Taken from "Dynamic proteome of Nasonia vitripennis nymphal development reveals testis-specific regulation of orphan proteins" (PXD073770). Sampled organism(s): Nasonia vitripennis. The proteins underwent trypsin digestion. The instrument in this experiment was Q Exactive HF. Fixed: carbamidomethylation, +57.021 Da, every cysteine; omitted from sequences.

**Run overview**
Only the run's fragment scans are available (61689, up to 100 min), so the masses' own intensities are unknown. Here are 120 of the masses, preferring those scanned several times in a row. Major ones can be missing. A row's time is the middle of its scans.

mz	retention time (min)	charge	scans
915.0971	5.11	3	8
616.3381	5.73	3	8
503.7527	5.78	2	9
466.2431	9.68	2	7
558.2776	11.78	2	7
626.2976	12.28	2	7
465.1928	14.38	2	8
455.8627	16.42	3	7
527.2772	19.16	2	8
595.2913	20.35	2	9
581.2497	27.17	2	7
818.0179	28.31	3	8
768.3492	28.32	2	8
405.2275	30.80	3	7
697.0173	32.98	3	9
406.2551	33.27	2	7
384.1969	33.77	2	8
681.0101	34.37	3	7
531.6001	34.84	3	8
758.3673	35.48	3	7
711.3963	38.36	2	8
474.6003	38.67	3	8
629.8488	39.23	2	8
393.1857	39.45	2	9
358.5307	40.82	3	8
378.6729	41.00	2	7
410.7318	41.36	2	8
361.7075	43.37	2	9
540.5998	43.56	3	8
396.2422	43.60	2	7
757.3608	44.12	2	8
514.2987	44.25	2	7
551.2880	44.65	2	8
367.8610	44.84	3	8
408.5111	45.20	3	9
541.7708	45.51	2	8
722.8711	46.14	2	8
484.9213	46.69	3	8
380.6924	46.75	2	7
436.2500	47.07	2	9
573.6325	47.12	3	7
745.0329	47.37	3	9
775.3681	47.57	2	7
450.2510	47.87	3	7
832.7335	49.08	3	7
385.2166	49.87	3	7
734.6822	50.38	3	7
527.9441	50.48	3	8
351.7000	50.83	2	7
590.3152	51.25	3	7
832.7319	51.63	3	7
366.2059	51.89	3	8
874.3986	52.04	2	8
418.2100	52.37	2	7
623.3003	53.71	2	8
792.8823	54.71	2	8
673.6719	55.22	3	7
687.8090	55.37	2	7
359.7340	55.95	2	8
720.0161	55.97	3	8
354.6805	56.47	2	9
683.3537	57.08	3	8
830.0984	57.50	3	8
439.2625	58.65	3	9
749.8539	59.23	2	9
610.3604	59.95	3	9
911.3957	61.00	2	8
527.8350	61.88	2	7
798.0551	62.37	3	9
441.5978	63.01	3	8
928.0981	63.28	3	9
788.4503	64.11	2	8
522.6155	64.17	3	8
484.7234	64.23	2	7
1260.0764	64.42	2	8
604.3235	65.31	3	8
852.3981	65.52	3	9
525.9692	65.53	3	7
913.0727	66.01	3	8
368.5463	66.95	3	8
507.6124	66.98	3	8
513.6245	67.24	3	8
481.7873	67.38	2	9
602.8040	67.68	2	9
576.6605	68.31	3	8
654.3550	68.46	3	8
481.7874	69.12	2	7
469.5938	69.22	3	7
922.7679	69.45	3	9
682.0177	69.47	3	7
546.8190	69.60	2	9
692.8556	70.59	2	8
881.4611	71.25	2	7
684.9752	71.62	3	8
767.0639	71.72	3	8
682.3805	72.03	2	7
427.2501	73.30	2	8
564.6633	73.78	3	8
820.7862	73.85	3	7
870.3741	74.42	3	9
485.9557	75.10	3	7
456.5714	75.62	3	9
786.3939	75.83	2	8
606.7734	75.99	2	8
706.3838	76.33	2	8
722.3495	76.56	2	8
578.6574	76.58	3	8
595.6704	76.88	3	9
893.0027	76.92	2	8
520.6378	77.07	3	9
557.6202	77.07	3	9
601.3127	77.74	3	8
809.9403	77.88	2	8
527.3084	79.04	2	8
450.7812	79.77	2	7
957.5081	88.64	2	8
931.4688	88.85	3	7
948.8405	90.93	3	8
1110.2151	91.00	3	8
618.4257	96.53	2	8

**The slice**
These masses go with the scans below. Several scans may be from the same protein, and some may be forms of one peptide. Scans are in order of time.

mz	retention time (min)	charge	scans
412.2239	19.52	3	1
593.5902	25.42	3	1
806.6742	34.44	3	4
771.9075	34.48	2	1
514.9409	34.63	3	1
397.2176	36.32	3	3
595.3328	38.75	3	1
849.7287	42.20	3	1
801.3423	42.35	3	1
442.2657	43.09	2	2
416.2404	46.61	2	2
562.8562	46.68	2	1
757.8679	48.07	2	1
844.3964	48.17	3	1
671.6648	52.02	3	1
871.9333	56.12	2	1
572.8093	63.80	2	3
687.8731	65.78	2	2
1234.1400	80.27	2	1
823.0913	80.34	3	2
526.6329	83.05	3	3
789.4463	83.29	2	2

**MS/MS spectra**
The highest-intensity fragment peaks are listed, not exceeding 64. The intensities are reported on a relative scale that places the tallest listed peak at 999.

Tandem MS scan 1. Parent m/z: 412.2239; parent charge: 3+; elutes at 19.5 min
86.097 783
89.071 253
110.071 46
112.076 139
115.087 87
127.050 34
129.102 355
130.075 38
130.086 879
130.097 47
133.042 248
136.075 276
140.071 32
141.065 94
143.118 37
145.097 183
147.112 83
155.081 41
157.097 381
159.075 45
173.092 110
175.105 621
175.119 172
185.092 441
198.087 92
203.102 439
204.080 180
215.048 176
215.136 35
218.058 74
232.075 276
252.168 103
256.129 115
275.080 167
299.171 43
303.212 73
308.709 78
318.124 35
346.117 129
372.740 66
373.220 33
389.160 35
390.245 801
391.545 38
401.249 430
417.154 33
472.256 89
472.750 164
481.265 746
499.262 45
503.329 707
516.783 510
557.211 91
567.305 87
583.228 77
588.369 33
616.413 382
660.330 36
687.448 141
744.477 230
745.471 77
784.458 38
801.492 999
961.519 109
Identified fragments: 86.097 is imm(L/I) | 133.042 is imm(C(cam)) | 145.097 is internal TA-CO | 155.081 is internal TA-H2O | 173.092 is internal TA | 175.105 is a2 | 175.119 is y1 | 185.092 is b2-H2O | 203.102 is b2 | 204.080 is internal AC-CO | 218.058 is internal CG | 232.075 is internal AC | 252.168 is y4++ | 256.129 is b3-H2O | 275.080 is internal CGG | 299.171 is internal GGAL | 303.212 is y2 | 308.709 is y5++ | 346.117 is internal ACGG | 372.740 is y7++ | 373.220 is y3-NH3 | 390.245 is y3 | 401.249 is y8++ | 472.256 is y9-H2O++ | 472.750 is y9-NH3++ | 481.265 is y9++ | 503.329 is y4 | 516.783 is y10++ | 567.305 is y11++ | 616.413 is y5 | 687.448 is y6 | 744.477 is y7 | 784.458 is y8-NH3 | 801.492 is y8 | 961.519 is y9
Candidate: TTACGGALISKR (prob. 0.99)

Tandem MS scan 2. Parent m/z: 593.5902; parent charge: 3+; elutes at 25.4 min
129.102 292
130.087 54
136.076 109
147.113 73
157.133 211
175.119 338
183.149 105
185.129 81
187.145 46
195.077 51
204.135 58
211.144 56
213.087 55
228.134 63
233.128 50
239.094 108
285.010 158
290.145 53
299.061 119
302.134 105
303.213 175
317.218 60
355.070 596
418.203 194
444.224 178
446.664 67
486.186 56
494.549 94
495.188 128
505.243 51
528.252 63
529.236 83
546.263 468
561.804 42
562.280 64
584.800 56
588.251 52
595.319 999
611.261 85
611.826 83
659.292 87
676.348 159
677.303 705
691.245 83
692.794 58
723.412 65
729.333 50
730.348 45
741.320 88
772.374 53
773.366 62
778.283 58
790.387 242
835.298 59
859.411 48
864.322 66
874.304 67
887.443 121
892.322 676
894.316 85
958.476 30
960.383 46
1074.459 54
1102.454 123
Identified fragments: 175.119 is y1 | 183.149 is internal PL-CO | 211.144 is internal PL | 290.145 is y2 | 418.203 is y3 | 444.224 is y7++ | 446.664 is b9++ | 486.186 is b10-H2O++ | 495.188 is b10++ | 528.252 is y4-H2O | 529.236 is y4-NH3 | 546.263 is y4 | 659.292 is y5-H2O | 677.303 is y5 | 691.245 is b6 | 772.374 is y6-H2O | 773.366 is y6-NH3 | 778.283 is b7 | 790.387 is y6 | 835.298 is b8 | 864.322 is a9 | 874.304 is b9-H2O | 887.443 is y7 | 892.322 is b9 | 1074.459 is a11 | 1102.454 is b11
Candidate: DSCRGDSGGPLMQQDR (prob. 0.99)

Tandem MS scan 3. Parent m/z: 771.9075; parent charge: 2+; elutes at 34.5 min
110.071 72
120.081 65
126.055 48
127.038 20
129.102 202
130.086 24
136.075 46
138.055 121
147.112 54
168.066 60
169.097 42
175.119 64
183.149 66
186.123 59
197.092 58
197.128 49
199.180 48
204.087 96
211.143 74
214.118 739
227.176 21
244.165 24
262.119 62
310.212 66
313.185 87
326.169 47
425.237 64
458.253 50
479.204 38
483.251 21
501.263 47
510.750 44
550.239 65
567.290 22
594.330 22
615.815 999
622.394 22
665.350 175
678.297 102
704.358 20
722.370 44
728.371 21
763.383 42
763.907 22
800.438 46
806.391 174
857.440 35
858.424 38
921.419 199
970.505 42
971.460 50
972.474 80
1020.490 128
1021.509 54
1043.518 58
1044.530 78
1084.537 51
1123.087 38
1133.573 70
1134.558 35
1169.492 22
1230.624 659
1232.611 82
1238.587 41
Identified fragments: 175.119 is y1 | 183.149 is internal PL-CO | 186.123 is a2 | 197.092 is b2-NH3 | 197.128 is internal VP | 211.143 is internal PL | 214.118 is b2 | 310.212 is internal VPL | 313.185 is b3 | 425.237 is internal PLVD | 479.204 is y4 | 510.750 is y9++ | 550.239 is y5 | 567.290 is y10++ | 615.815 is y11++ | 622.394 is b6 | 665.350 is y12++ | 678.297 is y6 | 722.370 is y13++ | 806.391 is y7 | 921.419 is y8 | 1020.490 is y9 | 1133.573 is y10 | 1230.624 is y11
Candidate: VNVPLVDKQACGSR (prob. 0.99)

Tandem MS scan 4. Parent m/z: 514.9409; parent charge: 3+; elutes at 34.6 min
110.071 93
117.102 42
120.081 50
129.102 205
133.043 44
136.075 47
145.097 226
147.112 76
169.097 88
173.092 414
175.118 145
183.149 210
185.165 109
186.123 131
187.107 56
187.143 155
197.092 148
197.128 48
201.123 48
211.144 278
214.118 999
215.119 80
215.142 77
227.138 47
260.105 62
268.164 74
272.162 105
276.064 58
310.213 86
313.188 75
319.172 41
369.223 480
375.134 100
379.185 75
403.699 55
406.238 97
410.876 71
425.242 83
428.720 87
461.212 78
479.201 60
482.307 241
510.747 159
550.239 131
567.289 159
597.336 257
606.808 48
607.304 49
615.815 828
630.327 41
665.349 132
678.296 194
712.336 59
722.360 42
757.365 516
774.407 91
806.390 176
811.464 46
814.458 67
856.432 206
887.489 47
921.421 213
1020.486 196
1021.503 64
The same neutral mass as scan 3, in a different charge state and at about the same time. Recurring here: that scan's y6, y7, y8, y9, y9++, y10++, y11++ and y12++.
Identified fragments: 133.043 is imm(C(cam)) | 175.118 is y1 | 183.149 is internal PL-CO | 186.123 is a2 | 197.092 is b2-NH3 | 197.128 is internal VP | 211.144 is internal PL | 214.118 is b2 | 215.119 is b2 13C | 310.213 is internal VPL | 313.188 is b3 | 319.172 is y3 | 403.699 is y7++ | 410.876 is y11+++ | 425.242 is internal PLVD | 461.212 is y8++ | 479.201 is y4 | 510.747 is y9++ | 550.239 is y5 | 567.289 is y10++ | 606.808 is y11-H2O++ | 607.304 is y11-NH3++ | 615.815 is y11++ | 665.349 is y12++ | 678.296 is y6 | 806.390 is y7 | 921.421 is y8 | 1020.486 is y9
Candidate: VNVPLVDKQACGSR (prob. 0.99)
Likely co-fragmented peptide: TAVCDIPPR [z=2] - 173.092 is b2 | 272.162 is b3 | 369.223 is y3 | 482.307 is y4 | 597.336 is y5 | 757.365 is y6 | 856.432 is y7

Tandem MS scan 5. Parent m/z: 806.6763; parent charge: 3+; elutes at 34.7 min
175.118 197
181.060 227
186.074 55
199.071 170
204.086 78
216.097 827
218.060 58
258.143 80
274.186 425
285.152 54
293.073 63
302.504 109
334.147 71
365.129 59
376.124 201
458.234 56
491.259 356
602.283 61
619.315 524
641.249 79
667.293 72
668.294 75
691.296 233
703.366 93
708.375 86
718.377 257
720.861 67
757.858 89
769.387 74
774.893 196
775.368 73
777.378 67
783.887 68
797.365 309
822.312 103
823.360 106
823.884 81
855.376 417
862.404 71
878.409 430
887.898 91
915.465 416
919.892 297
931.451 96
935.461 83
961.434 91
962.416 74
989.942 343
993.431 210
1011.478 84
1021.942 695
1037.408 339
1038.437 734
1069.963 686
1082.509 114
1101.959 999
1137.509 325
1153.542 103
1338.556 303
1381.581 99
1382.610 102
Identified fragments: 175.118 is y1 | 199.071 is b2-NH3 | 216.097 is b2 | 218.060 is internal CG | 285.152 is internal VQG | 365.129 is internal CGF | 376.124 is b3 | 491.259 is y5 | 602.283 is y6-NH3 | 619.315 is y6 | 641.249 is b11++ | 691.296 is y12++ | 718.377 is y7 | 855.376 is y15++ | 878.409 is y8 | 887.898 is y16-CH4SO++ | 919.892 is y16++ | 961.434 is y17-CH4SO++ | 989.942 is y18-CH4SO++ | 993.431 is y17++ | 1021.942 is y18++ | 1037.408 is b9 | 1038.437 is y9 | 1069.963 is y19-CH4SO++ | 1101.959 is y19++ | 1137.509 is y10 | 1381.581 is y12
Candidate: SQCGFEGRDPM(+15.99)VCCVQGSATR (prob. 0.99)

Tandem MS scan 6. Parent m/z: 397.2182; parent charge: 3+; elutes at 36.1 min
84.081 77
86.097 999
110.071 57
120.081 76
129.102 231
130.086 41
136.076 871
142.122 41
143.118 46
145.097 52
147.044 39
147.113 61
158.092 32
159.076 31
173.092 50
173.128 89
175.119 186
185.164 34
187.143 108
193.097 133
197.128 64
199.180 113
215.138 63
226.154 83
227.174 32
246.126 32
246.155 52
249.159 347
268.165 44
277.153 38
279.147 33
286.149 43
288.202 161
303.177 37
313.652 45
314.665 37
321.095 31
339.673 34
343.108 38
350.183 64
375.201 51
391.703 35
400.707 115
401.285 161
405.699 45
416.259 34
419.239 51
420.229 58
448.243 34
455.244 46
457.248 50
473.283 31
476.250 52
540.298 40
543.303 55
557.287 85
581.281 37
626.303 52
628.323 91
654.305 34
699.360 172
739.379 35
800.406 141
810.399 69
Identified fragments: 84.081 is imm(K-NH3) | 86.097 is imm(L/I) | 110.071 is imm(H) | 129.102 is y1-H2O | 130.086 is y1-NH3 | 136.076 is imm(Y) | 145.097 is internal TA-CO | 147.113 is y1 | 173.092 is internal TA | 187.143 is internal LT-CO | 197.128 is internal LT-H2O | 199.180 is internal IL-CO | 215.138 is internal LT | 227.174 is internal IL | 249.159 is a2 | 277.153 is b2 | 279.147 is y4++ | 314.665 is y5++ | 350.183 is y6++ | 391.703 is y7-H2O++ | 400.707 is y7++ | 420.229 is y3 | 448.243 is y8-H2O++ | 457.248 is y8++ | 557.287 is y4 | 628.323 is y5 | 699.360 is y6 | 800.406 is y7
Candidate: YILTAAHCLK (prob. 0.99)

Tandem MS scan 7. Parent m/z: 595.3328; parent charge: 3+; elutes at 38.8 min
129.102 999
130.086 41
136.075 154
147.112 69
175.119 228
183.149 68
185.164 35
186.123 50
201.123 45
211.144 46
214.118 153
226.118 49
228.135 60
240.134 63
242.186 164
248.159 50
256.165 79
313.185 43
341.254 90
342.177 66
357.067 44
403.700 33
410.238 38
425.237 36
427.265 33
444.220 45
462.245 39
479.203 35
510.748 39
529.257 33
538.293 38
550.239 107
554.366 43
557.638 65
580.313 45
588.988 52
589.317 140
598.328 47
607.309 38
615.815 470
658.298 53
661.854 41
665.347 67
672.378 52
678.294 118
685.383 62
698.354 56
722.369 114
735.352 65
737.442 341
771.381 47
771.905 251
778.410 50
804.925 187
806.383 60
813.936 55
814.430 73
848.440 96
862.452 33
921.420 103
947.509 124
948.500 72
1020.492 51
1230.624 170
Relative to scan 4, this peptide measures about 241.18 Da heavier. The peaks in common include that scan's y5, y6, y7++, y8, y9, y9++, y11++ and y12++. Moved by the same mass: scan 4's b3 to 554.366 (b5 here).
Identified fragments: 175.119 is y1 | 242.186 is b2 | 313.185 is internal VNV | 341.254 is b3 | 403.700 is y7++ | 410.238 is internal VNVP | 425.237 is internal PLVD | 479.203 is y4 | 510.748 is y9++ | 550.239 is y5 | 554.366 is b5 | 557.638 is y15+++ | 615.815 is y11++ | 665.347 is y12++ | 678.294 is y6 | 722.369 is y13++ | 771.905 is y14++ | 921.420 is y8 | 1020.492 is y9 | 1230.624 is y11
Candidate: LKVNVPLVDKQACGSR (prob. 0.99)

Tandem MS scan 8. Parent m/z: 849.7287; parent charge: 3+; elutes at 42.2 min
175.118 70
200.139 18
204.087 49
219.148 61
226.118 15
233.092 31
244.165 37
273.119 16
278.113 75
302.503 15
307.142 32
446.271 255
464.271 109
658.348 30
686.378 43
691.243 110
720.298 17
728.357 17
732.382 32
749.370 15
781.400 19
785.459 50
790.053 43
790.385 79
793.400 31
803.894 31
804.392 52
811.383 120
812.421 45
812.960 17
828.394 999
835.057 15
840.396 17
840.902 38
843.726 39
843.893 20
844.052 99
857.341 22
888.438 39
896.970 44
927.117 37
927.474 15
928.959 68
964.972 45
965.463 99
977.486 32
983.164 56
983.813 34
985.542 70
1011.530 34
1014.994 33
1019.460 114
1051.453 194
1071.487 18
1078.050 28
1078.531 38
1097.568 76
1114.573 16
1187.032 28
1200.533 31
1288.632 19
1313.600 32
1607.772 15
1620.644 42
Identified fragments: 175.118 is y1 | 446.271 is y4 | 464.271 is y8++ | 658.348 is y6 | 691.243 is b6 | 811.383 is y22+++ | 828.394 is prec-CH4SO+++ | 843.726 is prec-H2O+++ | 844.052 is prec-NH3+++ | 896.970 is y17-CH4SO++ | 928.959 is y17++ | 977.486 is y18-H2O++ | 1014.994 is y19++ | 1051.453 is b19++ | 1187.032 is b22++ | 1620.644 is b15
Candidate: DSCRGDSGGPLM(+15.99)QQDRLPDGTLR (prob. 0.90)

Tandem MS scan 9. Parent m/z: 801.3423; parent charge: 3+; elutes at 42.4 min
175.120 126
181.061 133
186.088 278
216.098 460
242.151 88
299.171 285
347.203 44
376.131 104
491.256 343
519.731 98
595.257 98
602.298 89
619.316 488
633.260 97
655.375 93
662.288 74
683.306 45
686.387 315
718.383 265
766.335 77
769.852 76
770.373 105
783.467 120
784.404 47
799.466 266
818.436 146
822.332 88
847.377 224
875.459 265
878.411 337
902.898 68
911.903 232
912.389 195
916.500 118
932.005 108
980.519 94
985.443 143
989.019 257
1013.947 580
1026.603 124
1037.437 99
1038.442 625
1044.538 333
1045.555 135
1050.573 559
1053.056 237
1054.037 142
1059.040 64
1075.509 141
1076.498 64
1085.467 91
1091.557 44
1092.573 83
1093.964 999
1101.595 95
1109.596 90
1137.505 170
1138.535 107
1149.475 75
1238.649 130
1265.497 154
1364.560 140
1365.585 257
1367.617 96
Compared with scan 5, the neutral mass is about 16.00 Da lighter. Recurring here: that scan's b3, y1, y5, y6, y7, y8, y9 and y10. Moved by the same mass, divided by the ion's charge: scan 5's b11++ to 633.260, y12 to 1365.585, y12++ to 683.306, y15++ to 847.377, y16++ to 911.903.
Identified fragments: 175.120 is y1 | 186.088 is internal QG | 216.098 is b2 | 347.203 is y3 | 376.131 is b3 | 491.256 is y5 | 519.731 is y9++ | 602.298 is y6-NH3 | 619.316 is y6 | 633.260 is b11++ | 683.306 is y12++ | 718.383 is y7 | 847.377 is y15++ | 878.411 is y8 | 902.898 is y16-H2O++ | 911.903 is y16++ | 985.443 is y17++ | 1013.947 is y18++ | 1038.442 is y9 | 1093.964 is y19++ | 1137.505 is y10 | 1149.475 is y20-NH3++ | 1265.497 is b11 | 1364.560 is b12 | 1365.585 is y12
Candidate: SQCGFEGRDPMVCCVQGSATR (prob. 0.99)

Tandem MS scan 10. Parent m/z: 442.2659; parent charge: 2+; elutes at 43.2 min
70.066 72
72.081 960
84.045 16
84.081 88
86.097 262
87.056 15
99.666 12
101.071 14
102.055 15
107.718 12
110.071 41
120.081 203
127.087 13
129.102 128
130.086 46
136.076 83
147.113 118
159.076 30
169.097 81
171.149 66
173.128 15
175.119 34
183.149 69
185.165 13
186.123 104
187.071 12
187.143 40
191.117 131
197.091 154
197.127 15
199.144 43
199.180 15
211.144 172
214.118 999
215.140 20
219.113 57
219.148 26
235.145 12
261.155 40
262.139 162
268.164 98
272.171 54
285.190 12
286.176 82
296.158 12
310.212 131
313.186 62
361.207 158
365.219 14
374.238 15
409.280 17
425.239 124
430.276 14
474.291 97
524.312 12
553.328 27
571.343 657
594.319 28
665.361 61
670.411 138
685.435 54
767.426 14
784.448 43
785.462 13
Against scan 3, this peptide measures about 659.28 Da lighter. Recurring here: scan 3's b2 and b3. Shifted by that mass: that scan's y7 to 147.113 (y1 here), y8 to 262.139 (y2 here), y9 to 361.207 (y3 here), y10 to 474.291 (y4 here), y11 to 571.343 (y5 here).
Identified fragments: 70.066 is imm(P) | 72.081 is imm(V) | 84.081 is imm(K-NH3) | 86.097 is imm(L/I) | 87.056 is imm(N) | 129.102 is y1-H2O | 130.086 is y1-NH3 | 147.113 is y1 | 183.149 is internal PL-CO | 186.123 is a2 | 197.091 is b2-NH3 | 197.127 is internal VP | 211.144 is internal PL | 214.118 is b2 | 262.139 is y2 | 285.190 is a3 | 286.176 is y5++ | 296.158 is b3-NH3 | 310.212 is internal VPL | 313.186 is b3 | 361.207 is y3 | 409.280 is internal VPLV | 425.239 is internal PLVD | 474.291 is y4 | 553.328 is y5-H2O | 571.343 is y5 | 670.411 is y6 | 767.426 is y7-NH3 | 784.448 is y7
Candidate: VNVPLVDK (prob. 0.99)
Likely co-fragmented peptide: AFAGYLGGK [z=2] - 219.113 is b2 | 261.155 is y3 | 374.238 is y4 | 594.319 is y6 | 665.361 is y7

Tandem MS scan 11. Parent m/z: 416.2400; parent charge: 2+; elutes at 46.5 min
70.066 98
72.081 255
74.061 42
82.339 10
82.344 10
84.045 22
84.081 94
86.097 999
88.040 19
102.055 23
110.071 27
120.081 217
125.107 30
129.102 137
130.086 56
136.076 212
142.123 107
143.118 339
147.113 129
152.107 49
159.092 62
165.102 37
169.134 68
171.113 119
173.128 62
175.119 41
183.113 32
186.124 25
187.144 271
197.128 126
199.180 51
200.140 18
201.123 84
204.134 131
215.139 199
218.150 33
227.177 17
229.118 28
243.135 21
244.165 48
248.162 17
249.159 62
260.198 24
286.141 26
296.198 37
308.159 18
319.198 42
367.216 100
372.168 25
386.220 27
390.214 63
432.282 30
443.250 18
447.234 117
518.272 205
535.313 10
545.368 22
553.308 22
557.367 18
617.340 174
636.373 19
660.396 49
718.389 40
Identified fragments: 72.081 is imm(V) | 74.061 is imm(T) | 84.081 is imm(K-NH3) | 86.097 is imm(L/I) | 129.102 is y1-H2O | 130.086 is y1-NH3 | 143.118 is internal VA-CO | 147.113 is y1 | 159.092 is imm(W) | 171.113 is internal VA | 173.128 is internal TV-CO | 183.113 is internal TV-H2O | 186.124 is y2-H2O | 187.144 is a2 | 197.128 is b2-H2O | 201.123 is internal TV | 204.134 is y2 | 215.139 is b2 | 296.198 is b3-H2O | 372.168 is internal AGWG | 390.214 is y3 | 447.234 is y4 | 518.272 is y5 | 617.340 is y6 | 718.389 is y7
Candidate: LTVAGWGK (prob. 0.99)

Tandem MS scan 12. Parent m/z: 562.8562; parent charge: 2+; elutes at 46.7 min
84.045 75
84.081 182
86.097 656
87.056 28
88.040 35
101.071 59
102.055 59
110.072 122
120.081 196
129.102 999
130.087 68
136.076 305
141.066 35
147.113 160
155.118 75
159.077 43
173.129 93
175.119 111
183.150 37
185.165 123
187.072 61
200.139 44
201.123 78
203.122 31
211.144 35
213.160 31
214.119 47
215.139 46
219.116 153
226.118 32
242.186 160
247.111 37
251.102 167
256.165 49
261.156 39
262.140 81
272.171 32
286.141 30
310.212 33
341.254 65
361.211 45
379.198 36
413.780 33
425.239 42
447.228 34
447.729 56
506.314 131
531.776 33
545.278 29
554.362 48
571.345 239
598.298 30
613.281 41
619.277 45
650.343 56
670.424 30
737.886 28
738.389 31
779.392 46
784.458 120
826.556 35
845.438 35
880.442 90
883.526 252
Relative to scan 10, this peptide measures about 241.18 Da heavier. Recurring here: that scan's y1, y2, y3, y5 and y7. Moved by the same mass: that scan's b3 to 554.362 (b5 here).
Identified fragments: 84.081 is imm(K-NH3) | 86.097 is imm(L/I) | 87.056 is imm(N) | 88.040 is imm(D) | 129.102 is y1-H2O | 130.087 is y1-NH3 | 147.113 is y1 | 242.186 is b2 | 262.140 is y2 | 310.212 is internal VPL | 341.254 is b3 | 361.211 is y3 | 425.239 is internal PLVD | 506.314 is y9++ | 554.362 is b5 | 571.345 is y5 | 784.458 is y7 | 883.526 is y8
Candidate: LKVNVPLVDK (prob. 0.99)

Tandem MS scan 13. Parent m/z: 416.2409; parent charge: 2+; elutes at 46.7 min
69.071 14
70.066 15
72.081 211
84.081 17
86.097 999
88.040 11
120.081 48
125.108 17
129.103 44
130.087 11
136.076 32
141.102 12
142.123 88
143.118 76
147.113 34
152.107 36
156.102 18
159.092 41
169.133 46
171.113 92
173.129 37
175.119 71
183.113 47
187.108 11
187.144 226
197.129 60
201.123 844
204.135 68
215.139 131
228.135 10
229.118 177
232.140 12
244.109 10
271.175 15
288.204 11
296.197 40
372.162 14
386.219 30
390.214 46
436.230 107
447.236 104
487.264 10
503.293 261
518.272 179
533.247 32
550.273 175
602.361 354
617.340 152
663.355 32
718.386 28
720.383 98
Same precursor as scan 11 and at about the same time. Shared peaks include that scan's b2, y1, y2, y3, y4, y5, y6 and y7.
Identified fragments: 72.081 is imm(V) | 84.081 is imm(K-NH3) | 86.097 is imm(L/I) | 129.103 is y1-H2O | 130.087 is y1-NH3 | 147.113 is y1 | 159.092 is imm(W) | 173.129 is internal TV-CO | 183.113 is internal TV-H2O | 187.108 is y2-NH3 | 187.144 is a2 | 197.129 is b2-H2O | 201.123 is internal TV | 204.135 is y2 | 215.139 is b2 | 228.135 is internal VAG | 244.109 is internal GW | 296.197 is b3-H2O | 390.214 is y3 | 447.236 is y4 | 518.272 is y5 | 617.340 is y6 | 718.386 is y7
Candidate: LTVAGWGK (prob. 0.99)
Likely co-fragmented peptide: IGINGFGR [z=2] - 171.113 is b2 | 175.119 is y1 | 232.140 is y2 | 436.230 is y4 | 550.273 is y5 | 663.355 is y6 | 720.383 is y7

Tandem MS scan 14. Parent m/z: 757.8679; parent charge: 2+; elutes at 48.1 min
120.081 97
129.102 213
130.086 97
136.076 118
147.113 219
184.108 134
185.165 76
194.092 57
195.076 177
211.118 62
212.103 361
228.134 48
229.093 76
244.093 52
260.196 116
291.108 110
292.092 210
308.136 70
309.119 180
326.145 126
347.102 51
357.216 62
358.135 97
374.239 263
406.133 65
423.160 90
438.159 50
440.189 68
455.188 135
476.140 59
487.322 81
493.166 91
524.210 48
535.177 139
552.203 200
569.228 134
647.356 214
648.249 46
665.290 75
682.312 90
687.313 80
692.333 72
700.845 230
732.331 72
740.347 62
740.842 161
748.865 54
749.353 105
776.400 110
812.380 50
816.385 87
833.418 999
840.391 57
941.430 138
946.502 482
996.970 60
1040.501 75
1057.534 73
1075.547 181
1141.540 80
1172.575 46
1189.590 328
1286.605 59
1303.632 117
Identified fragments: 129.102 is y1-H2O | 130.086 is y1-NH3 | 147.113 is y1 | 184.108 is a2 | 194.092 is b2-H2O | 195.076 is b2-NH3 | 212.103 is b2 | 228.134 is internal IN | 229.093 is internal NN | 244.093 is internal NE | 260.196 is y2 | 308.136 is b3-H2O | 309.119 is b3-NH3 | 326.145 is b3 | 347.102 is internal GEC | 357.216 is y3-NH3 | 358.135 is internal NNE | 374.239 is y3 | 423.160 is b4-NH3 | 440.189 is b4 | 455.188 is internal PNNE | 487.322 is y4 | 552.203 is b5-NH3 | 569.228 is b5 | 647.356 is y5 | 665.290 is b6-NH3 | 682.312 is b6 | 692.333 is y12-NH3++ | 700.845 is y12++ | 748.865 is prec-H2O++ | 749.353 is prec-NH3++ | 776.400 is y6 | 816.385 is y7-NH3 | 833.418 is y7 | 946.502 is y8 | 1057.534 is y9-H2O | 1075.547 is y9 | 1189.590 is y10 | 1286.605 is y11-NH3 | 1303.632 is y11
Candidate: NPNNEIGECINLK (prob. 0.99)

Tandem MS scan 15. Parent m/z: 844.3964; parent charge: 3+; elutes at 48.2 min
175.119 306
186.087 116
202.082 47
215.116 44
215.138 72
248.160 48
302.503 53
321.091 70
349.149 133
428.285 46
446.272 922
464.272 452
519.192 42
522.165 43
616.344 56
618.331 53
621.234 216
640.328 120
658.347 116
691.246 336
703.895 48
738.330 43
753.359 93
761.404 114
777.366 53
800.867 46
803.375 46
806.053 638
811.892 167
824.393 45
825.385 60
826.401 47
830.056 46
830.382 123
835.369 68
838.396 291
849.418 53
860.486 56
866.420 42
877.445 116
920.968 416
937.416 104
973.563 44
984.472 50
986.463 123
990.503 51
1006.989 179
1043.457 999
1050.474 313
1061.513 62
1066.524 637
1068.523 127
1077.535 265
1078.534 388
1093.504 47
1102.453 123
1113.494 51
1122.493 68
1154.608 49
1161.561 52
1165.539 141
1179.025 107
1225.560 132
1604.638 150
Compared with scan 8, the neutral mass is about 16.00 Da lighter. The peaks in common include that scan's b6, y1, y4, y6 and y8++. Moved by the same mass, divided by the ion's charge: scan 8's b15 to 1604.638, b19++ to 1043.457, b22++ to 1179.025, y17++ to 920.968, y19++ to 1006.989.
Identified fragments: 175.119 is y1 | 202.082 is internal SGG | 215.138 is internal TL | 446.272 is y4 | 464.272 is y8++ | 519.192 is b4 | 658.347 is y6 | 691.246 is b6 | 806.053 is y22+++ | 838.396 is prec-H2O+++ | 877.445 is y16++ | 920.968 is y17++ | 937.416 is b17++ | 1006.989 is y19++ | 1043.457 is b19++ | 1102.453 is b11 | 1113.494 is b21-H2O++ | 1122.493 is b21++ | 1179.025 is b22++ | 1604.638 is b15
Candidate: DSCRGDSGGPLMQQDRLPDGTLR (prob. 0.90)

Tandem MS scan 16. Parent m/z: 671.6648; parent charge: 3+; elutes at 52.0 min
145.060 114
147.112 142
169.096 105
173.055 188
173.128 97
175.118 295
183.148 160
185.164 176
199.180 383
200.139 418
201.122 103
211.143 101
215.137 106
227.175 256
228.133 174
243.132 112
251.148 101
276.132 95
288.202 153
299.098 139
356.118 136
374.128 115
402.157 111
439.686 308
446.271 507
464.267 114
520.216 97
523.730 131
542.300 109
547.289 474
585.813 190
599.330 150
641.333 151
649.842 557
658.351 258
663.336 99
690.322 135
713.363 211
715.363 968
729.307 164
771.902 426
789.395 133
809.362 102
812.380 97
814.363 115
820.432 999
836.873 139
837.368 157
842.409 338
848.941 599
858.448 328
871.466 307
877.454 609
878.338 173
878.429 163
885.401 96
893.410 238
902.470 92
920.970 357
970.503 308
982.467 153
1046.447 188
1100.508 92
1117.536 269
Relative to scan 15, the neutral mass is about 518.19 Da lighter. Recurring here: scan 15's y1, y4, y6, y8++, y16++ and y17++. Shifted by that mass: that scan's b6 to 173.055 (b2 here).
Identified fragments: 145.060 is a2 | 173.055 is b2 | 175.118 is y1 | 183.148 is internal PL-CO | 211.143 is internal PL | 215.137 is internal TL | 288.202 is y2 | 299.098 is b4-H2O | 356.118 is b5-H2O | 374.128 is b5 | 446.271 is y4 | 464.267 is y8++ | 585.813 is y10++ | 649.842 is y11++ | 658.351 is y6 | 715.363 is y12++ | 771.902 is y13++ | 820.432 is y14++ | 848.941 is y15++ | 877.454 is y16++ | 920.970 is y17++
Candidate: GDSGGPLMQQDRLPDGTLR (prob. 0.99)

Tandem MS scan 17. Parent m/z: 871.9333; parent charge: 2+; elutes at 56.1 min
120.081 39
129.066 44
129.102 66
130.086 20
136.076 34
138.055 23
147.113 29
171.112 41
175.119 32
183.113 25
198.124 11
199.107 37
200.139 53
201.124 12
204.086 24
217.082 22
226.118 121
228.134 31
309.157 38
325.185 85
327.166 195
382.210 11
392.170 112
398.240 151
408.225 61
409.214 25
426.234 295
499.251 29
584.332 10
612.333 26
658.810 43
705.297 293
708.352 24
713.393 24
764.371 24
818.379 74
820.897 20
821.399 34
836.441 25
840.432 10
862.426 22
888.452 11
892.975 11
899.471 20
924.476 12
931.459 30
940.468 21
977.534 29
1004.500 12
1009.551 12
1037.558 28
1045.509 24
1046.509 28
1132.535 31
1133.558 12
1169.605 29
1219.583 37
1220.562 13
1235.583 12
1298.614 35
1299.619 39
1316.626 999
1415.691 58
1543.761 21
Identified fragments: 171.112 is a2 | 175.119 is y1 | 198.124 is internal PQ-CO | 199.107 is b2 | 200.139 is internal QV-CO | 217.082 is internal TD | 226.118 is internal PQ | 228.134 is internal QV | 309.157 is b3-H2O | 325.185 is internal PQV | 327.166 is b3 | 392.170 is y3 | 398.240 is a4 | 408.225 is b4-H2O | 426.234 is b4 | 499.251 is internal PSSNL | 612.333 is internal PSSNLL | 658.810 is y12++ | 705.297 is y6 | 708.352 is y13++ | 818.379 is y7 | 820.897 is y15++ | 821.399 is y15++ 13C | 862.426 is prec-H2O++ | 924.476 is b9 | 931.459 is y8 | 1037.558 is b10 | 1045.509 is y9 | 1046.509 is y9 13C | 1132.535 is y10 | 1219.583 is y11 | 1298.614 is y12-H2O | 1299.619 is y12-H2O 13C | 1316.626 is y12 | 1415.691 is y13 | 1543.761 is y14
Candidate: TPQVPSSNLLPTDCGR as its M+1 isotope (prob. 0.99)

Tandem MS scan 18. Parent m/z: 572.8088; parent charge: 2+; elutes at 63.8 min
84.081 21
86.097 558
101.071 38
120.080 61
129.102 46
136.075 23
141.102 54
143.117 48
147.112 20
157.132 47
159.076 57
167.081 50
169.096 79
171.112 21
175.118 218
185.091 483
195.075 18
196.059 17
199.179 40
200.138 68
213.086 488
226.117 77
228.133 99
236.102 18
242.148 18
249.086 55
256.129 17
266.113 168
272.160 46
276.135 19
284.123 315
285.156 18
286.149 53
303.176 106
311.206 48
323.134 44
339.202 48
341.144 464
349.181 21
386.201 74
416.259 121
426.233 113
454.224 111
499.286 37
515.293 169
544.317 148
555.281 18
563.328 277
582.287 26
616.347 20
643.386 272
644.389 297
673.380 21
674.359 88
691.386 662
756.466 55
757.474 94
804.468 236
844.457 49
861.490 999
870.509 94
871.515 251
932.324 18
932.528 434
Identified fragments: 86.097 is imm(L/I) | 101.071 is imm(Q) | 120.080 is imm(F) | 141.102 is internal PA-CO | 143.117 is internal GI-CO | 169.096 is internal PA | 171.112 is internal GI | 175.118 is y1 | 185.091 is a2 | 195.075 is b2-H2O | 213.086 is b2 | 226.117 is internal PAG | 242.148 is internal IQ | 256.129 is a3 | 266.113 is b3-H2O | 276.135 is internal QF | 284.123 is b3 | 286.149 is y2-NH3 | 303.176 is y2 | 323.134 is b4-H2O | 339.202 is internal PAGI | 341.144 is b4 | 416.259 is y3 | 426.233 is a5 | 454.224 is b5 | 515.293 is y9++ | 563.328 is y4 | 582.287 is b6 | 674.359 is y5-NH3 | 691.386 is y5 | 804.468 is y6 | 844.457 is y7-NH3 | 861.490 is y7 | 932.528 is y8
Candidate: DPAGIQFLQR (prob. 0.99)
Likely co-fragmented peptide: TGINIVANALR [z=2] - 159.076 is b2 | 272.160 is b3 | 386.201 is b4 | 499.286 is b5 | 544.317 is y5 | 643.386 is y6 | 756.466 is y7 | 870.509 is y8

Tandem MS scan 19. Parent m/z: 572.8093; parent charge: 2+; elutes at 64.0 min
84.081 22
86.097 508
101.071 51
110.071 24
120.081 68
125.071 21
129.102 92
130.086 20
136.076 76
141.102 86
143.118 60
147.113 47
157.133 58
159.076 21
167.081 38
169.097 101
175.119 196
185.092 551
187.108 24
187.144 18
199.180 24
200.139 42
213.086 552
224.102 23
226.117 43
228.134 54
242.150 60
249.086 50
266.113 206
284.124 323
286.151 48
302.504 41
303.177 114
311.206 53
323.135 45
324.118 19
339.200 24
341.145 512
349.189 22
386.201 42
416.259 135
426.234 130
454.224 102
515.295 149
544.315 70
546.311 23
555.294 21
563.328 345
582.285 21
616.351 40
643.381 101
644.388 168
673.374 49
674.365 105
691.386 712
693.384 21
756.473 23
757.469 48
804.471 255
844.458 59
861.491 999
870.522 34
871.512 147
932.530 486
Same precursor as scan 18 and at about the same time. Shared peaks include that scan's y2, y3, y4, y5, y6, y7, y8 and y9++.
Identified fragments: 86.097 is imm(L/I) | 101.071 is imm(Q) | 120.081 is imm(F) | 141.102 is internal PA-CO | 169.097 is internal PA | 175.119 is y1 | 185.092 is a2 | 213.086 is b2 | 226.117 is internal PAG | 242.150 is internal IQ | 266.113 is b3-H2O | 284.124 is b3 | 286.151 is y2-NH3 | 303.177 is y2 | 323.135 is b4-H2O | 339.200 is internal PAGI | 341.145 is b4 | 416.259 is y3 | 426.234 is a5 | 454.224 is b5 | 515.295 is y9++ | 563.328 is y4 | 582.285 is b6 | 674.365 is y5-NH3 | 691.386 is y5 | 804.471 is y6 | 844.458 is y7-NH3 | 861.491 is y7 | 932.530 is y8
Candidate: DPAGIQFLQR (prob. 0.99)

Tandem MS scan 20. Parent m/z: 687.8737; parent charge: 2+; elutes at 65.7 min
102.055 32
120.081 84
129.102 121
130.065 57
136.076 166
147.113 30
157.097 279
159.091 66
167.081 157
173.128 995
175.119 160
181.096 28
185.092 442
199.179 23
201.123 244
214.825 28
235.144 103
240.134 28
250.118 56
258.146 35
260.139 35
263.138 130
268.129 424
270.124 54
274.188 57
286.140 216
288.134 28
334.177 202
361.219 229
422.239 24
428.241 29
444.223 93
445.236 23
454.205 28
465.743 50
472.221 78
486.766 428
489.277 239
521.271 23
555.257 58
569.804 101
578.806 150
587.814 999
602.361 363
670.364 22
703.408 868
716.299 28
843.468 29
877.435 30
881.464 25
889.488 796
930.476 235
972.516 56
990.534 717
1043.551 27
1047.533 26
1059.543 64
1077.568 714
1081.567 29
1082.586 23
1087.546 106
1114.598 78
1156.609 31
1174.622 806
Identified fragments: 157.097 is internal PS-CO | 159.091 is imm(W) | 167.081 is internal PS-H2O | 173.128 is a2 | 175.119 is y1 | 185.092 is internal PS | 201.123 is b2 | 260.139 is internal TW-CO | 268.129 is internal PST-H2O | 270.124 is internal TW-H2O | 274.188 is y2 | 286.140 is internal PST | 288.134 is internal TW | 361.219 is y3 | 472.221 is internal PSTW | 486.766 is y8-H2O++ | 489.277 is y4 | 578.806 is y10-H2O++ | 587.814 is y10++ | 602.361 is y5 | 703.408 is y6 | 889.488 is y7 | 990.534 is y8 | 1077.568 is y9 | 1156.609 is y10-H2O | 1174.622 is y10
Candidate: SLPSTWTLQSVR (prob. 0.99)

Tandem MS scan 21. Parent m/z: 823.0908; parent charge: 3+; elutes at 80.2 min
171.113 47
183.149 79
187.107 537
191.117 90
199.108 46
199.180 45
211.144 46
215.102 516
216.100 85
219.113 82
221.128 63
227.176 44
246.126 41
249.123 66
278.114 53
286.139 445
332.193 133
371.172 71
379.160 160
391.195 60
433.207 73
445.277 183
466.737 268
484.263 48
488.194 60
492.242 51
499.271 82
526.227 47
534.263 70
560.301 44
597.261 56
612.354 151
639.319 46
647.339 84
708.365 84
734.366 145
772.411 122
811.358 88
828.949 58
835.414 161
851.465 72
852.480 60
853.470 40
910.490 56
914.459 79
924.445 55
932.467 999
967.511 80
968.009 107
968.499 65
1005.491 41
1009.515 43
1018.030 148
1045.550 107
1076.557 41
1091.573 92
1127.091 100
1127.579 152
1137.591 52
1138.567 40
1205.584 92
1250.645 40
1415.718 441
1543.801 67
Identified fragments: 171.113 is internal VA | 183.149 is internal PI-CO | 187.107 is a2 | 191.117 is internal AF-CO | 199.108 is internal PT | 211.144 is internal PI | 215.102 is b2 | 216.100 is internal TN | 219.113 is internal AF | 221.128 is internal FT-CO | 249.123 is internal FT | 278.114 is internal NY | 286.139 is b3 | 332.193 is y3 | 371.172 is internal PIC | 379.160 is internal TNY | 391.195 is internal NYI | 433.207 is b4 | 445.277 is y4 | 466.737 is y9++ | 492.242 is internal TNYI | 499.271 is internal KPIC | 526.227 is internal FTNY | 560.301 is y5 | 647.339 is y6 | 708.365 is y13++ | 734.366 is y7 | 772.411 is y14++ | 811.358 is b7 | 828.949 is y15++ | 835.414 is y8 | 910.490 is y16++ | 914.459 is y9-H2O | 924.445 is b8 | 932.467 is y9 | 967.511 is y17++ | 968.009 is y17++ 13C | 1009.515 is y18-NH3++ | 1018.030 is y18++ | 1045.550 is y10 | 1091.573 is y19++ | 1127.091 is y20++ | 1205.584 is y11 | 1415.718 is y13 | 1543.801 is y14
Candidate: DVAFTNYIKPICLPTSSDIGQK (prob. 0.99)

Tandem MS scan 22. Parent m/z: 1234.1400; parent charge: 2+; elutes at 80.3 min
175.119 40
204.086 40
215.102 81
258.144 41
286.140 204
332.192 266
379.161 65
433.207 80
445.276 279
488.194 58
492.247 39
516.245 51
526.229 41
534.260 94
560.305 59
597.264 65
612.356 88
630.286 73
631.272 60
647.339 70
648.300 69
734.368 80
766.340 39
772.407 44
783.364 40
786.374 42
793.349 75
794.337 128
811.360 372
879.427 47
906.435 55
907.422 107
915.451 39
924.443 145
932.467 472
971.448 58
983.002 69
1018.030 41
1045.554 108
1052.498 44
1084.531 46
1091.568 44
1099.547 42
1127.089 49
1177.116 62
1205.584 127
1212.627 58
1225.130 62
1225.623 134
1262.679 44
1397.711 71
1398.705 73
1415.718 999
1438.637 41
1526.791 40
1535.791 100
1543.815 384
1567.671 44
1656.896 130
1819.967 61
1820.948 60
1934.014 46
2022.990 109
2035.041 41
Same neutral mass as scan 21, in a different charge state and at about the same time. Recurring here: scan 21's y10, y11, y13, y14, y14++, y18++, y19++ and y20++.
Identified fragments: 215.102 is b2 | 258.144 is a3 | 286.140 is b3 | 332.192 is y3 | 379.161 is internal TNY | 433.207 is b4 | 445.276 is y4 | 492.247 is internal TNYI | 516.245 is b5-H2O | 526.229 is internal FTNY | 534.260 is b5 | 560.305 is y5 | 630.286 is b6-H2O | 631.272 is b6-NH3 | 647.339 is y6 | 648.300 is b6 | 734.368 is y7 | 772.407 is y14++ | 783.364 is a7 | 793.349 is b7-H2O | 794.337 is b7-NH3 | 811.360 is b7 | 906.435 is b8-H2O | 907.422 is b8-NH3 | 915.451 is y9-NH3 | 924.443 is b8 | 932.467 is y9 | 1018.030 is y18++ | 1045.554 is y10 | 1091.568 is y19++ | 1127.089 is y20++ | 1205.584 is y11 | 1225.130 is prec-H2O++ | 1225.623 is prec-NH3++ | 1262.679 is b11 | 1397.711 is y13-H2O | 1398.705 is y13-NH3 | 1415.718 is y13 | 1526.791 is y14-NH3 | 1535.791 is b13 | 1543.815 is y14 | 1656.896 is y15 | 1819.967 is y16 | 1820.948 is b16 | 1934.014 is y17 | 2022.990 is b18 | 2035.041 is y18
Candidate: DVAFTNYIKPICLPTSSDIGQK (prob. 0.90)

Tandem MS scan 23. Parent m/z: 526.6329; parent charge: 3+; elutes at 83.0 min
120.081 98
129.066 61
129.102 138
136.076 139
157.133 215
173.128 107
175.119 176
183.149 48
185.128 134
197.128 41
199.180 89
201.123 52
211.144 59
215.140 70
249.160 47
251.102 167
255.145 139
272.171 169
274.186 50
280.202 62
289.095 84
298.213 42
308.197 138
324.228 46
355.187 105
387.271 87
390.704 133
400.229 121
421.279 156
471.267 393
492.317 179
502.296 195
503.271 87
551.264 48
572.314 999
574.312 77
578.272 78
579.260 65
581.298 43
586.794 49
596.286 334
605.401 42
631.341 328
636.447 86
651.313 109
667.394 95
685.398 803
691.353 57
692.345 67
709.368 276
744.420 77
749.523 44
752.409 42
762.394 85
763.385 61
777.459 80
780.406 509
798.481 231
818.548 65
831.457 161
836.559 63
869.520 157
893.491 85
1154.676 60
Identified fragments: 157.133 is internal IA-CO | 175.119 is y1 | 183.149 is internal PL-CO | 185.128 is internal IA | 197.128 is internal LT-H2O | 211.144 is internal PL | 215.140 is internal LT | 255.145 is y2-NH3 | 272.171 is y2 | 289.095 is b2 | 298.213 is internal LIA | 308.197 is internal PPL | 324.228 is internal PLI | 400.229 is y3 | 421.279 is internal PPLI | 471.267 is y4 | 492.317 is internal PPLIA | 572.314 is y5 | 578.272 is b5-H2O | 579.260 is b5-NH3 | 596.286 is b5 | 605.401 is internal PPLIAI | 685.398 is y6 | 691.353 is b6-H2O | 692.345 is b6-NH3 | 709.368 is b6 | 752.409 is a7 | 762.394 is b7-H2O | 763.385 is b7-NH3 | 780.406 is b7 | 798.481 is y7 | 869.520 is y8 | 893.491 is b8
Candidate: QCPPLIAILTAQPR (prob. 0.99)

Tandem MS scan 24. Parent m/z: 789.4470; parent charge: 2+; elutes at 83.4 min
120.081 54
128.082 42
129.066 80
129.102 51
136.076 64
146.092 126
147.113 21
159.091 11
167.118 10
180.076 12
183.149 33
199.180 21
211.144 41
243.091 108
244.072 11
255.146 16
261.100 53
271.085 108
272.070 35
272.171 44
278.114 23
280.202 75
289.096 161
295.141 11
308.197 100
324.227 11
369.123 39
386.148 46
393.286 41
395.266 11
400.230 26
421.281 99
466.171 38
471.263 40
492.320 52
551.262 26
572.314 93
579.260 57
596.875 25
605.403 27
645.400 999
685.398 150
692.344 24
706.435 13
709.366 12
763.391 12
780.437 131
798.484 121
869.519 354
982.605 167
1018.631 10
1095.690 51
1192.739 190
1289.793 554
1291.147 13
Same neutral mass as scan 23, at another charge and at about the same time. The peaks in common include that scan's b6, y2, y3, y4, y5, y6, y7 and y8.
Identified fragments: 183.149 is internal PL-CO | 211.144 is internal PL | 255.146 is y2-NH3 | 261.100 is a2 | 271.085 is b2-H2O | 272.070 is b2-NH3 | 272.171 is y2 | 289.096 is b2 | 308.197 is internal PPL | 324.227 is internal PLI | 369.123 is b3-NH3 | 386.148 is b3 | 395.266 is internal PLIA | 400.230 is y3 | 421.281 is internal PPLI | 466.171 is b4-NH3 | 471.263 is y4 | 492.320 is internal PPLIA | 572.314 is y5 | 579.260 is b5-NH3 | 596.875 is y11++ | 605.403 is internal PPLIAI | 645.400 is y12++ | 685.398 is y6 | 692.344 is b6-NH3 | 709.366 is b6 | 780.437 is prec-H2O++ | 798.484 is y7 | 869.519 is y8 | 982.605 is y9 | 1095.690 is y10 | 1192.739 is y11 | 1289.793 is y12
Candidate: QCPPLIAILTAQPR (prob. 0.99)

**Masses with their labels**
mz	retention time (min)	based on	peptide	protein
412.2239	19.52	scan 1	TTACGGALISKR	CLIP domain-containing serine protease (A0A7M6UD36)
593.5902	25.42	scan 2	DSCRGDSGGPLMQQDR	CLIP domain-containing serine protease (A0A7M6UD36)
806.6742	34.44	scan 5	SQCGFEGRDPM(+15.99)VCCVQGSATR	CLIP domain-containing serine protease (A0A7M6UD36)
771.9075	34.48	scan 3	VNVPLVDKQACGSR	CLIP domain-containing serine protease (A0A7M6UD36)
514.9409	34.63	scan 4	VNVPLVDKQACGSR	CLIP domain-containing serine protease (A0A7M6UD36)
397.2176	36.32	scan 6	YILTAAHCLK	CLIP domain-containing serine protease (A0A7M6UD36)
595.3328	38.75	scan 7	LKVNVPLVDKQACGSR	CLIP domain-containing serine protease (A0A7M6UD36)
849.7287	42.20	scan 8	DSCRGDSGGPLM(+15.99)QQDRLPDGTLR	CLIP domain-containing serine protease (A0A7M6UD36)
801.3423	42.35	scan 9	SQCGFEGRDPMVCCVQGSATR	CLIP domain-containing serine protease (A0A7M6UD36)
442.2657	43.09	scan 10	VNVPLVDK	CLIP domain-containing serine protease (A0A7M6UD36)
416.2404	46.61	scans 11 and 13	LTVAGWGK	CLIP domain-containing serine protease (A0A7M6UD36)
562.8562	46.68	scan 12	LKVNVPLVDK	CLIP domain-containing serine protease (A0A7M6UD36)
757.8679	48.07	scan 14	NPNNEIGECINLK	CLIP domain-containing serine protease (A0A7M6UD36)
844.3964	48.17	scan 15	DSCRGDSGGPLMQQDRLPDGTLR	CLIP domain-containing serine protease (A0A7M6UD36)
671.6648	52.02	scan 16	GDSGGPLMQQDRLPDGTLR	CLIP domain-containing serine protease (A0A7M6UD36)
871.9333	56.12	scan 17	TPQVPSSNLLPTDCGR as its M+1 isotope	CLIP domain-containing serine protease (A0A7M6UD36)
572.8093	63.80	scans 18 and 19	DPAGIQFLQR	CLIP domain-containing serine protease (A0A7M6UD36)
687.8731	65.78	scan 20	SLPSTWTLQSVR	CLIP domain-containing serine protease (A0A7M6UD36)
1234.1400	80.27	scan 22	DVAFTNYIKPICLPTSSDIGQK	CLIP domain-containing serine protease (A0A7M6UD36)
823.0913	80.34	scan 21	DVAFTNYIKPICLPTSSDIGQK	CLIP domain-containing serine protease (A0A7M6UD36)
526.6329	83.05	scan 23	QCPPLIAILTAQPR	CLIP domain-containing serine protease (A0A7M6UD36)
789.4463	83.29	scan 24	QCPPLIAILTAQPR	CLIP domain-containing serine protease (A0A7M6UD36)

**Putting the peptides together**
- Scans 1, 2, 3, 4, 5, 6, 7, 8, 9, 10, 11, 12, 13, 14, 15, 16, 17, 18, 19, 20, 21, 22, 23 and 24: 17 peptides of CLIP domain-containing serine protease (100114471, A0A7M6UD36). These scans cover residues 30-87, 105-120, 152-173, 176-187, 246-275, 286-301 and 323-345 of its 384 residues.